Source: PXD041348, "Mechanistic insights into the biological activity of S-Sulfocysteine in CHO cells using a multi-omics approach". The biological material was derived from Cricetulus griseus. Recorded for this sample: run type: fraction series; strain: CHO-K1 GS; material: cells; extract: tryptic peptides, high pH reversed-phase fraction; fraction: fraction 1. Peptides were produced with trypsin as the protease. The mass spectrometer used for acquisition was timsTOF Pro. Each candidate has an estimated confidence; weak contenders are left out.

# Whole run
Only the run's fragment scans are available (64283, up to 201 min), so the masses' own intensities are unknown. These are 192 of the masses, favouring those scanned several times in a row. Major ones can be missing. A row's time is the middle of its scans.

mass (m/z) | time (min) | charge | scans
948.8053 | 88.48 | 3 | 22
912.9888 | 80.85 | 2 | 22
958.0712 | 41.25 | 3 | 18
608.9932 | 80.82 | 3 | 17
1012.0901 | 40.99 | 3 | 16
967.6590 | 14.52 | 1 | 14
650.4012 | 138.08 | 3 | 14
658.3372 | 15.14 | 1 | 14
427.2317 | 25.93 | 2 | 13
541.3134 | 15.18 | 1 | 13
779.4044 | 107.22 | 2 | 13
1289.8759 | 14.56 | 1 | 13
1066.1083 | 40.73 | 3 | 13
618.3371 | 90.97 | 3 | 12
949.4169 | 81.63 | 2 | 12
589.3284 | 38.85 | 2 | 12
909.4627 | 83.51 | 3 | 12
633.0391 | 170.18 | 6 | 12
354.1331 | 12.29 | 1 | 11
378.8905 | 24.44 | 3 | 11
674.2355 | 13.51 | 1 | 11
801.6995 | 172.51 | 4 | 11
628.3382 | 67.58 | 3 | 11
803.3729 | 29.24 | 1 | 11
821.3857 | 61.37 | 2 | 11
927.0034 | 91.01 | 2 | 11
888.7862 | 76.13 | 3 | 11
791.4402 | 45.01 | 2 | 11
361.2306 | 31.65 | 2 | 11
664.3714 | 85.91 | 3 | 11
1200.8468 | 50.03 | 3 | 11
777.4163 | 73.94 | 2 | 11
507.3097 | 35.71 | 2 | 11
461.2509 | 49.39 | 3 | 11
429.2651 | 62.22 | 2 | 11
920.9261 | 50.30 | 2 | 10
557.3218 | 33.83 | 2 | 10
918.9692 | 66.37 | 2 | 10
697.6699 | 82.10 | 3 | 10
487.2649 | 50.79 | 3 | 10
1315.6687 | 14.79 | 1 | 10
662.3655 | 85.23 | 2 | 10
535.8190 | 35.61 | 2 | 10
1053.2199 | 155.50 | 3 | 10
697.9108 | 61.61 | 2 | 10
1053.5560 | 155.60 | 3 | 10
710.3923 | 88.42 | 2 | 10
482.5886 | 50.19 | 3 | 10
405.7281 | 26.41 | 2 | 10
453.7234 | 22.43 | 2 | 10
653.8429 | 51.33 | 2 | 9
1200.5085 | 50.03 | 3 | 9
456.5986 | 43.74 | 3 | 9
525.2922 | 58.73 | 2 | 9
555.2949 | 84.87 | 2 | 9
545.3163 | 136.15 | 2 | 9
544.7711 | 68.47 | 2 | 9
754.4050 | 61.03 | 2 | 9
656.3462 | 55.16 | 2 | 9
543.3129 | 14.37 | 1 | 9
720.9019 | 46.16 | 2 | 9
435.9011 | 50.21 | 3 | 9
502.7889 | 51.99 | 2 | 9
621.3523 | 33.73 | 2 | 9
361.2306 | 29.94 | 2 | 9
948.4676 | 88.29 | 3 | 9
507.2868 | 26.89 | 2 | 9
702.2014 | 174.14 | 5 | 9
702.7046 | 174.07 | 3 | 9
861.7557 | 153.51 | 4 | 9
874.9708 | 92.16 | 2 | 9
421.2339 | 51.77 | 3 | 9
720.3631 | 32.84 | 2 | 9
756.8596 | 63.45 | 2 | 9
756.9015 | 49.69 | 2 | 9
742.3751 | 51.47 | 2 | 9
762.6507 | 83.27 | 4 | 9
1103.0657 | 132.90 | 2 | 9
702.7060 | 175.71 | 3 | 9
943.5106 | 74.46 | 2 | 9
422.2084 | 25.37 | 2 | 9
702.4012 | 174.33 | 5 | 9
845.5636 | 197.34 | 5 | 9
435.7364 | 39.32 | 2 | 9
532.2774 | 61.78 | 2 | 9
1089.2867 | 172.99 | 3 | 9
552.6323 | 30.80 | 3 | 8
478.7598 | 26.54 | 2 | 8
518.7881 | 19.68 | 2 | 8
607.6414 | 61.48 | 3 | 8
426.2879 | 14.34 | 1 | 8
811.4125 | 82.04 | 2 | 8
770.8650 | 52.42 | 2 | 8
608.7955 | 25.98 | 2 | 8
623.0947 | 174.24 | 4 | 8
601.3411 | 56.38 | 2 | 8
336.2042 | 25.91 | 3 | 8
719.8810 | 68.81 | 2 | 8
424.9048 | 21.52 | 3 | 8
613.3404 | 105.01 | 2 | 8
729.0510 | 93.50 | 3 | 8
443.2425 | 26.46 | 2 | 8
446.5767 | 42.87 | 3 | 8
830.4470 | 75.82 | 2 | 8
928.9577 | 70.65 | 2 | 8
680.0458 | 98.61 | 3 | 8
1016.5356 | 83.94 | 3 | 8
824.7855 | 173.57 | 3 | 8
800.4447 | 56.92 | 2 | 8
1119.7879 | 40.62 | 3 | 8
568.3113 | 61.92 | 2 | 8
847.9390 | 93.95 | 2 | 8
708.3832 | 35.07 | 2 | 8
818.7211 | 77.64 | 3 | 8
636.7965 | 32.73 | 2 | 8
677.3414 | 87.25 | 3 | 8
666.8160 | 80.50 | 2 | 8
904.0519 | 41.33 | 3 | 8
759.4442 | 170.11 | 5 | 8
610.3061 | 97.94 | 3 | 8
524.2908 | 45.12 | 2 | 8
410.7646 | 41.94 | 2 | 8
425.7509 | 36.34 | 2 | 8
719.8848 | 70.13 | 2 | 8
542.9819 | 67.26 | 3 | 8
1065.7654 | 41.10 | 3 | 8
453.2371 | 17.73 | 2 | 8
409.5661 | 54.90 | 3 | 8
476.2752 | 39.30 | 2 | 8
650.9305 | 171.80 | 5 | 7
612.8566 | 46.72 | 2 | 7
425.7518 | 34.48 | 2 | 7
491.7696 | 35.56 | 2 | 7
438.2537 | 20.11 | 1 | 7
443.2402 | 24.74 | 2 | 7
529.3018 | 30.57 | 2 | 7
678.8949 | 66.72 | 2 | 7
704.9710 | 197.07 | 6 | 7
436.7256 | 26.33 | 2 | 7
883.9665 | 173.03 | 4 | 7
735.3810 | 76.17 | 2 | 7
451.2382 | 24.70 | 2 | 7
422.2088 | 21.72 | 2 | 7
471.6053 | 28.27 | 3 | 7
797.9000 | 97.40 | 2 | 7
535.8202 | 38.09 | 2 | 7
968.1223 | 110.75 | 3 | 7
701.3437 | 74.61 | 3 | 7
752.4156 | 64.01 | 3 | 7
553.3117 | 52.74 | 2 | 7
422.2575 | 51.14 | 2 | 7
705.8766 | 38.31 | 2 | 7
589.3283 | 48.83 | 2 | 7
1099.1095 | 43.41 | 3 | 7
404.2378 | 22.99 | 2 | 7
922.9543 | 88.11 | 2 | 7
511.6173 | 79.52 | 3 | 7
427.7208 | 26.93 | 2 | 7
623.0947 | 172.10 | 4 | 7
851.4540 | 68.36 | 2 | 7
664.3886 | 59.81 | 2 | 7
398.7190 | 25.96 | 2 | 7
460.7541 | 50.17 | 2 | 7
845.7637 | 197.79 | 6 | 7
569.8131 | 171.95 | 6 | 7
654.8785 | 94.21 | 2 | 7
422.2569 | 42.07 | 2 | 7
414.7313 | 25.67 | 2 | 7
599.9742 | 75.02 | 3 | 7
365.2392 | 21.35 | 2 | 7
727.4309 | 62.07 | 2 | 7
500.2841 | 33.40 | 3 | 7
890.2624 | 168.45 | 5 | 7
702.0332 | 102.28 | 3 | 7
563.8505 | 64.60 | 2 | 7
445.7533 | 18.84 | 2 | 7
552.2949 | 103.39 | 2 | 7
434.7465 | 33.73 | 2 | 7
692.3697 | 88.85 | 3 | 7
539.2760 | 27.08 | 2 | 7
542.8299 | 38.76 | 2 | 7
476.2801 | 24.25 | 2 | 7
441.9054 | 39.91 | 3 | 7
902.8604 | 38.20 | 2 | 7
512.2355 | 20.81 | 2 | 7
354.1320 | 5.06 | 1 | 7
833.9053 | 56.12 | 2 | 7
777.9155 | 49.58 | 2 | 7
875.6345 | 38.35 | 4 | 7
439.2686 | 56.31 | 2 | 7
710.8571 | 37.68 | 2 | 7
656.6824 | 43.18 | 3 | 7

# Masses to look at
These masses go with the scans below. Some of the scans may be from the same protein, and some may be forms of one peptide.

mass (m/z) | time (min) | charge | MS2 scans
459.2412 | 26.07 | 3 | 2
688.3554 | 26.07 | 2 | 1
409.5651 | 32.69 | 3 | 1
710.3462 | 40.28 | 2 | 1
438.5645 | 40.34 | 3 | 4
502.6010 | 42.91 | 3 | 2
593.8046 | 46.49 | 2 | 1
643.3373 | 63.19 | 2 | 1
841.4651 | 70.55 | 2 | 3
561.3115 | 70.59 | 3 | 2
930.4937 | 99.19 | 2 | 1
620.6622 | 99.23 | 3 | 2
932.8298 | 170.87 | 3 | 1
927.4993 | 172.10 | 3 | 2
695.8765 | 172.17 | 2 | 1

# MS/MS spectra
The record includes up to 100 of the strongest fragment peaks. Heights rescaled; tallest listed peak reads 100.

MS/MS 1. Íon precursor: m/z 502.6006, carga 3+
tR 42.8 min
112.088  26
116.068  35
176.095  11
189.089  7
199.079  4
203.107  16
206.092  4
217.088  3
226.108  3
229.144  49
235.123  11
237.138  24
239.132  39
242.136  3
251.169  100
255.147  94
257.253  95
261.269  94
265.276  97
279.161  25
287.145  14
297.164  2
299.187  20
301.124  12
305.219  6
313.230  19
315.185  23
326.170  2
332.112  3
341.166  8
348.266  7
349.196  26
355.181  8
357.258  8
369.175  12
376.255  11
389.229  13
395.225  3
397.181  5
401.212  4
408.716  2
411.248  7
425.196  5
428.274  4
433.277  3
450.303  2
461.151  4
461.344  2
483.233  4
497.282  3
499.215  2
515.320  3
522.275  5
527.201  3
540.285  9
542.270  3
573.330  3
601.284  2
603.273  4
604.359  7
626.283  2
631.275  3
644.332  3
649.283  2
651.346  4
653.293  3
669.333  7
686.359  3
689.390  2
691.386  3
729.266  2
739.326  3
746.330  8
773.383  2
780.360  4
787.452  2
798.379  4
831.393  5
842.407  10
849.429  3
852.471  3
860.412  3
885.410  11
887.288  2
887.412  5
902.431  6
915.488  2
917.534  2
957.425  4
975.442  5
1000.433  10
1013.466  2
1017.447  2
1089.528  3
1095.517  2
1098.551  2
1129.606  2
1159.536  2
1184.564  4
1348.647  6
ID: [TMTpro]-ALDSEEERPR
How sure: secure, 99%
Alternatives: none found
Protein: HIRA-interacting protein 3 (Hirip3, G3I4I2)
Ions assigned: y3 428.274, y4²⁺ 279.161, y5 686.359, y7 902.431, y8 1017.447, b1 376.255, b3 604.359, b4 691.386, y2-NH3 255.147, y3-NH3 411.248, y4-NH3 540.285, y5-NH3 669.333, y6-NH3 798.379, y7-NH3 885.410, y8-NH3 1000.433, a2 461.344, R-NH3 immonium 112.088

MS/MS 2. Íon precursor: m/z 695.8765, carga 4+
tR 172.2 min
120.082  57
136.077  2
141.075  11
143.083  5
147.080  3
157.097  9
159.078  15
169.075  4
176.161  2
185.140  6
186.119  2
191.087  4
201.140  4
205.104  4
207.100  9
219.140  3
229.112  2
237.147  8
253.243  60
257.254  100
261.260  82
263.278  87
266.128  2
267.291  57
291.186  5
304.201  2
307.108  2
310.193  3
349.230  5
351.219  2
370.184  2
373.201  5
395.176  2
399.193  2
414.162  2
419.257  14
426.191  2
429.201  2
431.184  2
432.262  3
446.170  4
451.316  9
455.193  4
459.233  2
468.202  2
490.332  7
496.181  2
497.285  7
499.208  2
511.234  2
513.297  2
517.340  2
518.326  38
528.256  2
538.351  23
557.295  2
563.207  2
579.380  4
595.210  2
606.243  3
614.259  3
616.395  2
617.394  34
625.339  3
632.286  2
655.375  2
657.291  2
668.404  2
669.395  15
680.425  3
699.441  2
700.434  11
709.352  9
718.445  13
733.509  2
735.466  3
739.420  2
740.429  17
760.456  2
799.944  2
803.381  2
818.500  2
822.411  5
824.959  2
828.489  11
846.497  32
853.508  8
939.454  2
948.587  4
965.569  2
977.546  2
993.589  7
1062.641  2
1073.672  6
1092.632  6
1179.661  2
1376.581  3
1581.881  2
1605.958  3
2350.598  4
ID: [TMTpro]-NVVTQFVSSMSASADVLAMSK[TMTpro]
How sure: secure, 99%
Alternatives: none found
Protein: Cytochrome b-c1 complex subunit Rieske, mitochondrial (LOC100759002, A0A8C2LKR8)
Ions assigned: y1 451.316, y2 538.351, y3 669.395, y4 740.429, y5 853.508, b1 419.257, b2 518.326, b3 617.394, b4 718.445, b5 846.497, b7 1092.632, b8 1179.661, b4-H2O 700.434, b5-H2O 828.489, a2 490.332, a5 818.500, F immonium 120.082

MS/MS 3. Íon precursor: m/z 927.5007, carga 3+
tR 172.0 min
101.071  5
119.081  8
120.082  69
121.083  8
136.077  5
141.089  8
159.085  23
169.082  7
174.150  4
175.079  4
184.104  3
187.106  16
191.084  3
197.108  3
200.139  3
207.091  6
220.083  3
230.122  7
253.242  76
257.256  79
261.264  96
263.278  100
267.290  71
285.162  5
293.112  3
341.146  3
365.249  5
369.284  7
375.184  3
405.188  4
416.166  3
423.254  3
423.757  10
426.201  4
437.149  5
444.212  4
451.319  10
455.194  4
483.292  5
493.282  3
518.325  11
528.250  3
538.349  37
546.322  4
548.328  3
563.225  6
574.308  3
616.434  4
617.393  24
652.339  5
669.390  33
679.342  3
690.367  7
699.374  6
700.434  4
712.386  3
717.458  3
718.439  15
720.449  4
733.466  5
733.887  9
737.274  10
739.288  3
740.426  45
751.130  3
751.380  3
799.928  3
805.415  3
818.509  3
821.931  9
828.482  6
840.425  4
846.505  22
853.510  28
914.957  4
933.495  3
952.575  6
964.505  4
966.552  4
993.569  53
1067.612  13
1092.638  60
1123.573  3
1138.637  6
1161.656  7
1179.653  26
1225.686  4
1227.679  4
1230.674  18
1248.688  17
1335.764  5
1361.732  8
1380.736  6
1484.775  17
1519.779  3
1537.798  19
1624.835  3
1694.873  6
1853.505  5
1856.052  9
Same neutral mass as scan 2, in a different charge state and at about the same time. Shared peaks include that scan's b5, b7, b8, y1, y2, y3, y4 and y5.
ID: [TMTpro]-NVVTQFVSSMSASADVLAMSK[TMTpro]
How sure: secure, 99%
Alternatives: none found
Protein: Cytochrome b-c1 complex subunit Rieske, mitochondrial (LOC100759002, A0A8C2LKR8)
Ions assigned: y1 451.319, y2 538.349, y3 669.390, y4 740.426, y5 853.510, y6 952.575, y7 1067.612, y8 1138.637, y9 1225.686, b2 518.325, b3 617.393, b4 718.439, b5 846.505, b6 993.569, b7 1092.638, b8 1179.653, b11 1484.775, y19-NH3²⁺ 1123.573, b4-H2O 700.434, b5-H2O 828.482, b8-H2O 1161.656, b9-H2O 1248.688, b10-NH3 1380.736, b12-H2O 1537.798, b13-H2O 1624.835, a5 818.509, internal VS 187.106, Q immonium 101.071, F immonium 120.082

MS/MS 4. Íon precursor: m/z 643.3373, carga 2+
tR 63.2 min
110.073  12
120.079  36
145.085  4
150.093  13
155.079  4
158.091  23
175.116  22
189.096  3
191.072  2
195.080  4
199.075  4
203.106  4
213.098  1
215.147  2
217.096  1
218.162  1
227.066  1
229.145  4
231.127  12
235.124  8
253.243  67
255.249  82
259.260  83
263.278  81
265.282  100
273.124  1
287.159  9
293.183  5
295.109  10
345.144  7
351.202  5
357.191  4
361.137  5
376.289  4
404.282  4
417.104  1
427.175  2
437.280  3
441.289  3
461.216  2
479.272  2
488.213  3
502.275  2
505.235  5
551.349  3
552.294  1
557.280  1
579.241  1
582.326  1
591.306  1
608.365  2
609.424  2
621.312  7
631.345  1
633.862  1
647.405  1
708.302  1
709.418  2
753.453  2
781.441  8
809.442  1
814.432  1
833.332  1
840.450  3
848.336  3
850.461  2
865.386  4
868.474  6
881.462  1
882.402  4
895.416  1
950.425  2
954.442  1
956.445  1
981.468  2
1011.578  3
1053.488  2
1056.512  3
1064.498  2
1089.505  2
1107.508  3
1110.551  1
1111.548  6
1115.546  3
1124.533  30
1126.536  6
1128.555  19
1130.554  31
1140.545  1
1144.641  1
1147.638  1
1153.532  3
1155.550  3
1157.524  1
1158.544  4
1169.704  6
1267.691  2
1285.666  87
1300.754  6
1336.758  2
ID: [TMTpro]-VFTESQDR
How sure: probable, 90%
Alternatives: none found
Protein: Phospholipase A-2-activating protein (Plaa, G3HH63)
Ions assigned: y1 175.116, y4 505.235, y7 882.402, b1 404.282, b2 551.349, b4 781.441, b5 868.474, b7 1111.548, y1-NH3 158.091, y2-NH3 273.124, y4-NH3 488.213, b5-H2O 850.461, a1 376.289, precursor 1285.666, F immonium 120.079

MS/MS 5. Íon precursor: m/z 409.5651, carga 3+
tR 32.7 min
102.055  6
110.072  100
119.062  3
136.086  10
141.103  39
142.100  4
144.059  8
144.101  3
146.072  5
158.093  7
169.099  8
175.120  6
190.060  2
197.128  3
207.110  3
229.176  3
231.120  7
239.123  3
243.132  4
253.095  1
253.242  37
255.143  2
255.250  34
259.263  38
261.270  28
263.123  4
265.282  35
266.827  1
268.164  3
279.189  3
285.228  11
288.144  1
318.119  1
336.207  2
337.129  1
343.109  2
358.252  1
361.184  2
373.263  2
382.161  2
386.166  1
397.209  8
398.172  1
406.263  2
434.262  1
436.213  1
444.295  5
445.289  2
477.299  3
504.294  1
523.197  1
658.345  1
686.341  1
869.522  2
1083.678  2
ID: [TMTpro]-EDHPAVVR
How sure: uncertain, 45%
Alternatives: none of these - uncertain, 55%
Protein: HIRA-interacting protein 3 (Hirip3, G3I4I2), if the peptide is right
Ions assigned: y1 175.120, y3 373.263, y4 444.295, b1 434.262, b3 686.341, y1-NH3 158.093, a1 406.263, a3 658.345, E immonium 102.055, H immonium 110.072

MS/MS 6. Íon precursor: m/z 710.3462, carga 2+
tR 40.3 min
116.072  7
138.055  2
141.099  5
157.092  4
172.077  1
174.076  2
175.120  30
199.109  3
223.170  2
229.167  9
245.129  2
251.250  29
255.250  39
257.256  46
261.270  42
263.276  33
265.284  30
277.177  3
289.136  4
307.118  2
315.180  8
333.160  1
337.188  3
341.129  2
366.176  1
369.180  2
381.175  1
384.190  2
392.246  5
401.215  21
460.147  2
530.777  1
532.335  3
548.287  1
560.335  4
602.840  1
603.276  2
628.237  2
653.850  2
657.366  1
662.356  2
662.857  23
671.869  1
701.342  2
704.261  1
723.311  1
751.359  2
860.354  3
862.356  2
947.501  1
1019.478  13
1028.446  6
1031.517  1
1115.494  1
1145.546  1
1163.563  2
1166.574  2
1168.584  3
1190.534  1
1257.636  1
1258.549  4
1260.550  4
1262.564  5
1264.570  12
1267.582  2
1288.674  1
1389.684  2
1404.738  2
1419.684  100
ID: [TMTpro]-SPAPC[Carbamidomethyl]SDPER
How sure: secure, 98%
Alternatives: none found
Protein: HIRA-interacting protein 3 (Hirip3, G3I4I2)
Ions assigned: y1 175.120, y3 401.215, y5 603.276, y7 860.354, y9 1028.446, b1 392.246, b3 560.335, b7 1019.478, y3-NH3 384.190, a3 532.335, precursor-H2O²⁺ 701.342, precursor 1419.684

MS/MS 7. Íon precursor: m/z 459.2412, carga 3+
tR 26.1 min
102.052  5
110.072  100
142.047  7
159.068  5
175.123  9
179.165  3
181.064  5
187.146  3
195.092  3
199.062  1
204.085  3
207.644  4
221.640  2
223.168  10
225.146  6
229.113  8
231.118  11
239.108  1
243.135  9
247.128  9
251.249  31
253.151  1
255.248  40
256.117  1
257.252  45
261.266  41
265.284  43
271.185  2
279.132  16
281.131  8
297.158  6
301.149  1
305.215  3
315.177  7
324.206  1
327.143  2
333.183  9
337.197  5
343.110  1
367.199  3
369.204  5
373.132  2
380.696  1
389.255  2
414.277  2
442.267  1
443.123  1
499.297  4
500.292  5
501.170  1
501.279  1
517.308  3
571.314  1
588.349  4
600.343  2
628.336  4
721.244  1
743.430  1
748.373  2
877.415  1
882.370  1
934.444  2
ID: [TMTpro]-HGEC[Carbamidomethyl]AQTIR
How sure: secure, 99%
Alternatives: none found
Protein: Phospholipase A-2-activating protein (Plaa, G3HH63)
Ions assigned: y3 389.255, y4 517.308, y5 588.349, y6 748.373, y7 877.415, y8 934.444, b1 442.267, b1²⁺ 221.640, b2 499.297, b3 628.336, y4-NH3 500.292, y5-NH3 571.314, a1 414.277, a3 600.343, internal AQT 301.149, H immonium 110.072, whole tag 305.215

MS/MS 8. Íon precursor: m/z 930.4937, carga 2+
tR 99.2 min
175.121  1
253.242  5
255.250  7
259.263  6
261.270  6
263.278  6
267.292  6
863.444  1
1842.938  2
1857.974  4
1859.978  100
ID: [TMTpro]-TGDLGDINAEQLPGR
How sure: uncertain, 60%
Alternatives: none of these - uncertain, 40%
Protein: Phospholipase A-2-activating protein (Plaa, G3HH63), if the peptide is right
Ions assigned: y1 175.121, b6 863.444, precursor 1859.978

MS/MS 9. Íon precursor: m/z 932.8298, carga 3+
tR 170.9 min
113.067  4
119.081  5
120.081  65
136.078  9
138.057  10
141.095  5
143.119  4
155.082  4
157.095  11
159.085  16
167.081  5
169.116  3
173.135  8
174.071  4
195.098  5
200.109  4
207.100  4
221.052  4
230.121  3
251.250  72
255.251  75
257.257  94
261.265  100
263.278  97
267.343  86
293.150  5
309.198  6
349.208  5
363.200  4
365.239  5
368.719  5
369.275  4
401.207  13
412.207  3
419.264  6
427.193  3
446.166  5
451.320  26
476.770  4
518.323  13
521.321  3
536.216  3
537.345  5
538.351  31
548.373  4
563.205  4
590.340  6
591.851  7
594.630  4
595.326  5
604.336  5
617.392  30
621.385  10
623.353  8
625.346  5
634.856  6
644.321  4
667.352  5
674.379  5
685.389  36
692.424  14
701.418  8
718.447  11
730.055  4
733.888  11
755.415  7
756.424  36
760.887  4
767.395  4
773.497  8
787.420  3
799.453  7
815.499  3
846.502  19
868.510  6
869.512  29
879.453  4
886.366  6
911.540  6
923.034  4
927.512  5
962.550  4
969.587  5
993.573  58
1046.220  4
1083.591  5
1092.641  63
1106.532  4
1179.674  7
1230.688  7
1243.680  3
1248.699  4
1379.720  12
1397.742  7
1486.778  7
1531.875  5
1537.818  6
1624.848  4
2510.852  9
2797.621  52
Against scan 3, the neutral mass is about 15.99 Da heavier. The peaks in common include scan 3's b3, b4, b5, b6, b7, b8, y1 and y2. Moved by the same mass: that scan's y3 to 685.389, y4 to 756.424, y5 to 869.512, y7 to 1083.591.
ID: [TMTpro]-NVVTQFVSSMSASADVLAM[Oxidation]SK[TMTpro]
How sure: secure, 99%
Alternatives: none found
Protein: Cytochrome b-c1 complex subunit Rieske, mitochondrial (LOC100759002, A0A8C2LKR8)
Ions assigned: y1 451.320, y2 538.351, y3 685.389, y4 756.424, y5 869.512, y7 1083.591, b1 419.264, b2 518.323, b3 617.392, b4 718.447, b5 846.502, b6 993.573, b7 1092.641, b8 1179.674, b10 1397.742, y2-NH3 521.321, y4-CH4SO 692.424, b4-NH3 701.418, b9-H2O 1248.699, b10-H2O 1379.720, b12-H2O 1537.818, b13-H2O 1624.848, F immonium 120.081

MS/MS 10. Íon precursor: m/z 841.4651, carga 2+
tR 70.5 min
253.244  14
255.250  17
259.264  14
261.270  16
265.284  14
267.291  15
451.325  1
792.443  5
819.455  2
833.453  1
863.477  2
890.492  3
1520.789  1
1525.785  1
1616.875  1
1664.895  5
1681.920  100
ID: [TMTpro]-ELNGTAPEDK[TMTpro]
How sure: probable, 90%
Alternatives: none found
Protein: Phospholipase A-2-activating protein (Plaa, G3HH63)
Ions assigned: y1 451.325, y4 792.443, y5 863.477, b5 819.455, b6 890.492, precursor 1681.920

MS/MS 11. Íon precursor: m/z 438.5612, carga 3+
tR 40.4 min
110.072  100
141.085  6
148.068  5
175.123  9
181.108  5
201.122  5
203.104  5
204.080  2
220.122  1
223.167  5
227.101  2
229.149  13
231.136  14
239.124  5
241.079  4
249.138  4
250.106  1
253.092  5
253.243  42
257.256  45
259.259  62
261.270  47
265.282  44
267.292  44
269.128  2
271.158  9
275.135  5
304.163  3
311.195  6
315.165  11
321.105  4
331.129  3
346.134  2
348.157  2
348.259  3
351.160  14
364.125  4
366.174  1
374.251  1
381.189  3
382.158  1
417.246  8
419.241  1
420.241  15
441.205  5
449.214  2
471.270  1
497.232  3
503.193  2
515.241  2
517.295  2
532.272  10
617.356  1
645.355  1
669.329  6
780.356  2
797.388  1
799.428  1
ID: [TMTpro]-DPQHDLER
How sure: secure, 99%
Alternatives: none found
Protein: Cytochrome b-c1 complex subunit Rieske, mitochondrial (LOC100759002, A0A8C2LKR8)
Ions assigned: y2 304.163, y3 417.246, y4 532.272, y5 669.329, y6 797.388, b1 420.241, b2 517.295, b3 645.355, y4-NH3 515.241, y6-NH3 780.356, a3 617.356, internal HDL 366.174, H immonium 110.072

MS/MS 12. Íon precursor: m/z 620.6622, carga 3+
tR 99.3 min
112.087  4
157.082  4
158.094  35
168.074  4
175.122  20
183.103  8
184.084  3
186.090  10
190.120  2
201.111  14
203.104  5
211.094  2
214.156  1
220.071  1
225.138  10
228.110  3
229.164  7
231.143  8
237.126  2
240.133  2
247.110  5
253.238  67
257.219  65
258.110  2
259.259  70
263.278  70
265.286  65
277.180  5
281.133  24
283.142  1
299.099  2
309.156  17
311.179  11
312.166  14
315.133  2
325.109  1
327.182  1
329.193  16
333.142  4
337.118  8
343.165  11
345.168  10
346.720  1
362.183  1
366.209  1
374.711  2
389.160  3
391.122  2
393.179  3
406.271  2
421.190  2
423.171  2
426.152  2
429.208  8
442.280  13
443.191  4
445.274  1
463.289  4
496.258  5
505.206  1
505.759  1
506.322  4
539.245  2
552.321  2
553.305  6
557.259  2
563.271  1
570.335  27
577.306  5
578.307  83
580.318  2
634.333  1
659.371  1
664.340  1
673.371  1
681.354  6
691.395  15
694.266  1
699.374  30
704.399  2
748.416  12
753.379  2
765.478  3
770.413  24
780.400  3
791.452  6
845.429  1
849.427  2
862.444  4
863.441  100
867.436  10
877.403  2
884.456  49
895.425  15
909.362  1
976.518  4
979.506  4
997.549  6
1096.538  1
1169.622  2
ID: [TMTpro]-TGDLGDINAEQLPGR
How sure: secure, 99%
Alternatives: none found
Protein: Phospholipase A-2-activating protein (Plaa, G3HH63)
Ions assigned: y1 175.122, y3 329.193, y4 442.280, y5 570.335, y6 699.374, y7 770.413, y8 884.456, y9 997.549, b2 463.289, b3 578.307, b4 691.395, b5 748.416, b6 863.441, b7 976.518, y1-NH3 158.094, y3-NH3 312.166, y5-NH3 553.305, y7-NH3 753.379, y8-NH3 867.436, b2-H2O 445.274, b4-H2O 673.371, b6-H2O 845.429, internal EQ 258.110, internal NAEQ 443.191, R-NH3 immonium 112.087

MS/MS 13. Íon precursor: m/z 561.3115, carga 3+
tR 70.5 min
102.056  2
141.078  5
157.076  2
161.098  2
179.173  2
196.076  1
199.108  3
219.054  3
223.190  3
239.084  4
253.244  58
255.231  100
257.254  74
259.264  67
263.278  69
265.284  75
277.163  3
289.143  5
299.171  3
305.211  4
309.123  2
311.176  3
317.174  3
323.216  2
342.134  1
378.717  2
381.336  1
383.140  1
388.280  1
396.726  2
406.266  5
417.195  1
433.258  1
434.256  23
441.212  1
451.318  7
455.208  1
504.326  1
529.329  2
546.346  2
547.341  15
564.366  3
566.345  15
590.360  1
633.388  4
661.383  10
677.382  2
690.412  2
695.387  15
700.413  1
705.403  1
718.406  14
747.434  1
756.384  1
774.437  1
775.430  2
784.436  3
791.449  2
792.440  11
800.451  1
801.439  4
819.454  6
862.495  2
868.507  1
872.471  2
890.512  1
The same neutral mass as scan 10, at another charge and at about the same time. Shared peaks include scan 10's b5, y1 and y4.
ID: [TMTpro]-ELNGTAPEDK[TMTpro]
How sure: secure, 99%
Alternatives: none found
Protein: Phospholipase A-2-activating protein (Plaa, G3HH63)
Ions assigned: y1 451.318, y2 566.345, y3 695.387, y4 792.440, y4²⁺ 396.726, b1 434.256, b2 547.341, b3 661.383, b4 718.406, b5 819.454, y3-H2O 677.382, y4-H2O 774.437, b2-H2O 529.329, b5-H2O 801.439, b6-H2O 872.471, a1 406.266, a3 633.388, a4 690.412, E immonium 102.056

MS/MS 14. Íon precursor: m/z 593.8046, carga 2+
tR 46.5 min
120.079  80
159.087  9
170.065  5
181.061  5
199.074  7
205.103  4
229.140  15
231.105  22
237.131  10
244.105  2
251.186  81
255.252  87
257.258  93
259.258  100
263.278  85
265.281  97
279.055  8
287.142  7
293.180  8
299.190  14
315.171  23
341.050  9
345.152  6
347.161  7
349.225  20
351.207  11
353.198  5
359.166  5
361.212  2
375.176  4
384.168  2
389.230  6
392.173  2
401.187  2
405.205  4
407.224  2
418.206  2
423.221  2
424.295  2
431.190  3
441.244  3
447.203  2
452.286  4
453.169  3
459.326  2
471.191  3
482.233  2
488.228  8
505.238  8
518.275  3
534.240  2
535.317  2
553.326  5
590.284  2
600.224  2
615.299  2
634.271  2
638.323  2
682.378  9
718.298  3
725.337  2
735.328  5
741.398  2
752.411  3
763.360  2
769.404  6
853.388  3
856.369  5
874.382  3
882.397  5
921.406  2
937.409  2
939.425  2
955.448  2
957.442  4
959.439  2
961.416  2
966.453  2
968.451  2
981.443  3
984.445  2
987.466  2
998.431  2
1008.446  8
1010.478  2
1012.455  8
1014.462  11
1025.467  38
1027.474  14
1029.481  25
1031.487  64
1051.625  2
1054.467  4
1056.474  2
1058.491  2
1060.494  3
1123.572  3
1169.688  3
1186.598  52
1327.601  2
ID: unidentified

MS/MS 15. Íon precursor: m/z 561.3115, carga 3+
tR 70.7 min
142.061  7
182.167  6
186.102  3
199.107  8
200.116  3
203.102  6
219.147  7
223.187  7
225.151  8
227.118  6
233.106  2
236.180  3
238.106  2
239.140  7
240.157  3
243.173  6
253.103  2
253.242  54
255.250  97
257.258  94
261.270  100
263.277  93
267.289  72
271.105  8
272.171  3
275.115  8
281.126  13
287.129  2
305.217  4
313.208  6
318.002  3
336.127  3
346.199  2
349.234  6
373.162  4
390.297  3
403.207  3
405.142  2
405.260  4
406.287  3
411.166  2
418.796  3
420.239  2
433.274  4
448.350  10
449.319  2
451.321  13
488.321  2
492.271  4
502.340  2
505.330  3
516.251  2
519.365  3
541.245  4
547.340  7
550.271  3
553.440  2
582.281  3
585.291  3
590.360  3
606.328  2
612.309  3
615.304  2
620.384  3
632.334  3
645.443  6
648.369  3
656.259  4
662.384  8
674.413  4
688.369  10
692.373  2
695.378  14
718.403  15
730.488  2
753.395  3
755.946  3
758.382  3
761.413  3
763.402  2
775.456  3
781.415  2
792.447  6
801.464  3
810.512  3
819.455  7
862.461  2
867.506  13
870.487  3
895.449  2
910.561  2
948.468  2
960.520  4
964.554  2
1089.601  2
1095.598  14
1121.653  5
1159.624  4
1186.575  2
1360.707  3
Same precursor as scan 13 and at about the same time. Shared peaks include that scan's b2, b4, b5, y1, y3 and y4.
ID: [TMTpro]-ELNGTAPEDK[TMTpro]
How sure: probable, 90%
Alternatives: none found
Protein: Phospholipase A-2-activating protein (Plaa, G3HH63)
Ions assigned: y1 451.321, y3 695.378, y4 792.447, b2 547.340, b4 718.403, b5 819.455, whole tag 305.217

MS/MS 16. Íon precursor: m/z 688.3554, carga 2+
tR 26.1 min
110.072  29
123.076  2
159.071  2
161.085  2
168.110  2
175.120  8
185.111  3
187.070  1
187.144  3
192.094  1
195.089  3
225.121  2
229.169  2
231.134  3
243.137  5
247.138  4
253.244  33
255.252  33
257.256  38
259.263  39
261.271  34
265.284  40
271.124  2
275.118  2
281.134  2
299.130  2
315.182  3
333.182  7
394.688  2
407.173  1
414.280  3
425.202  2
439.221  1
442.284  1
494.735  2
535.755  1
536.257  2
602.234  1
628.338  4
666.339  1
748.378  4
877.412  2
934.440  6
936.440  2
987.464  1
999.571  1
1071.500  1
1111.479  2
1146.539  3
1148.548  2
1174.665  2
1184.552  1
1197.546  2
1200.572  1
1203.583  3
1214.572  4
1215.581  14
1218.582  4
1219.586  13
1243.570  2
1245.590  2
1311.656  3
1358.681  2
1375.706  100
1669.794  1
The same neutral mass as scan 7, at another charge and at about the same time. Shared peaks include that scan's b3, y6, y7 and y8.
ID: [TMTpro]-HGEC[Carbamidomethyl]AQTIR
How sure: probable, 90%
Alternatives: none found
Protein: Phospholipase A-2-activating protein (Plaa, G3HH63)
Ions assigned: y1 175.120, y6 748.378, y7 877.412, y8 934.440, b3 628.338, b4²⁺ 394.688, b6 987.464, b7-H2O²⁺ 535.755, a1 414.280, precursor 1375.706, H immonium 110.072

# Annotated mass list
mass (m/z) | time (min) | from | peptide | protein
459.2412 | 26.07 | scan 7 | [TMTpro]-HGEC[Carbamidomethyl]AQTIR | Plaa
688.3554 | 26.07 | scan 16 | [TMTpro]-HGEC[Carbamidomethyl]AQTIR | Plaa
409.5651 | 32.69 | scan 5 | [TMTpro]-EDHPAVVR (only a guess) | Hirip3, if the peptide is right
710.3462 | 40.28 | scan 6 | [TMTpro]-SPAPC[Carbamidomethyl]SDPER | Hirip3
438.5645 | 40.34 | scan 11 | [TMTpro]-DPQHDLER | Cytochrome b-c1 complex subunit Rieske, mitochondrial (A0A8C2LKR8)
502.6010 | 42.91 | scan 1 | [TMTpro]-ALDSEEERPR | Hirip3
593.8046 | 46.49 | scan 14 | unassigned | -
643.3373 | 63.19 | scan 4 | [TMTpro]-VFTESQDR | Plaa
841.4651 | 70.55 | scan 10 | [TMTpro]-ELNGTAPEDK[TMTpro] | Plaa
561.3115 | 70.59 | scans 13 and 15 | [TMTpro]-ELNGTAPEDK[TMTpro] | Plaa
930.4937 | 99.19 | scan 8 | [TMTpro]-TGDLGDINAEQLPGR (uncertain) | Plaa, if the peptide is right
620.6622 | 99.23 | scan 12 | [TMTpro]-TGDLGDINAEQLPGR | Plaa
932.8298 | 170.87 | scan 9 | [TMTpro]-NVVTQFVSSMSASADVLAM[Oxidation]SK[TMTpro] | Cytochrome b-c1 complex subunit Rieske, mitochondrial (A0A8C2LKR8)
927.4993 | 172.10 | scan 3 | [TMTpro]-NVVTQFVSSMSASADVLAMSK[TMTpro] | Cytochrome b-c1 complex subunit Rieske, mitochondrial (A0A8C2LKR8)
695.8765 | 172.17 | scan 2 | [TMTpro]-NVVTQFVSSMSASADVLAMSK[TMTpro] | Cytochrome b-c1 complex subunit Rieske, mitochondrial (A0A8C2LKR8)

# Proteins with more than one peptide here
- Scans 1 and 6: 2 peptides of HIRA-interacting protein 3 (Hirip3, G3I4I2). These scans cover residues 80-89 and 517-526 of its 546 residues. Scan 5 may belong here too.
- Scans 2, 3, 9 and 11: 2 peptides of Cytochrome b-c1 complex subunit Rieske, mitochondrial (LOC100759002, A0A8C2LKR8). These scans cover residues 131-151 and 197-204 of its 274 residues.
- Scans 4, 7, 10, 12, 13, 15 and 16: 4 peptides of Phospholipase A-2-activating protein (Plaa, G3HH63). These scans cover residues 260-268, 296-303, 326-340 and 557-566 of its 795 residues. Scan 8 may belong here too.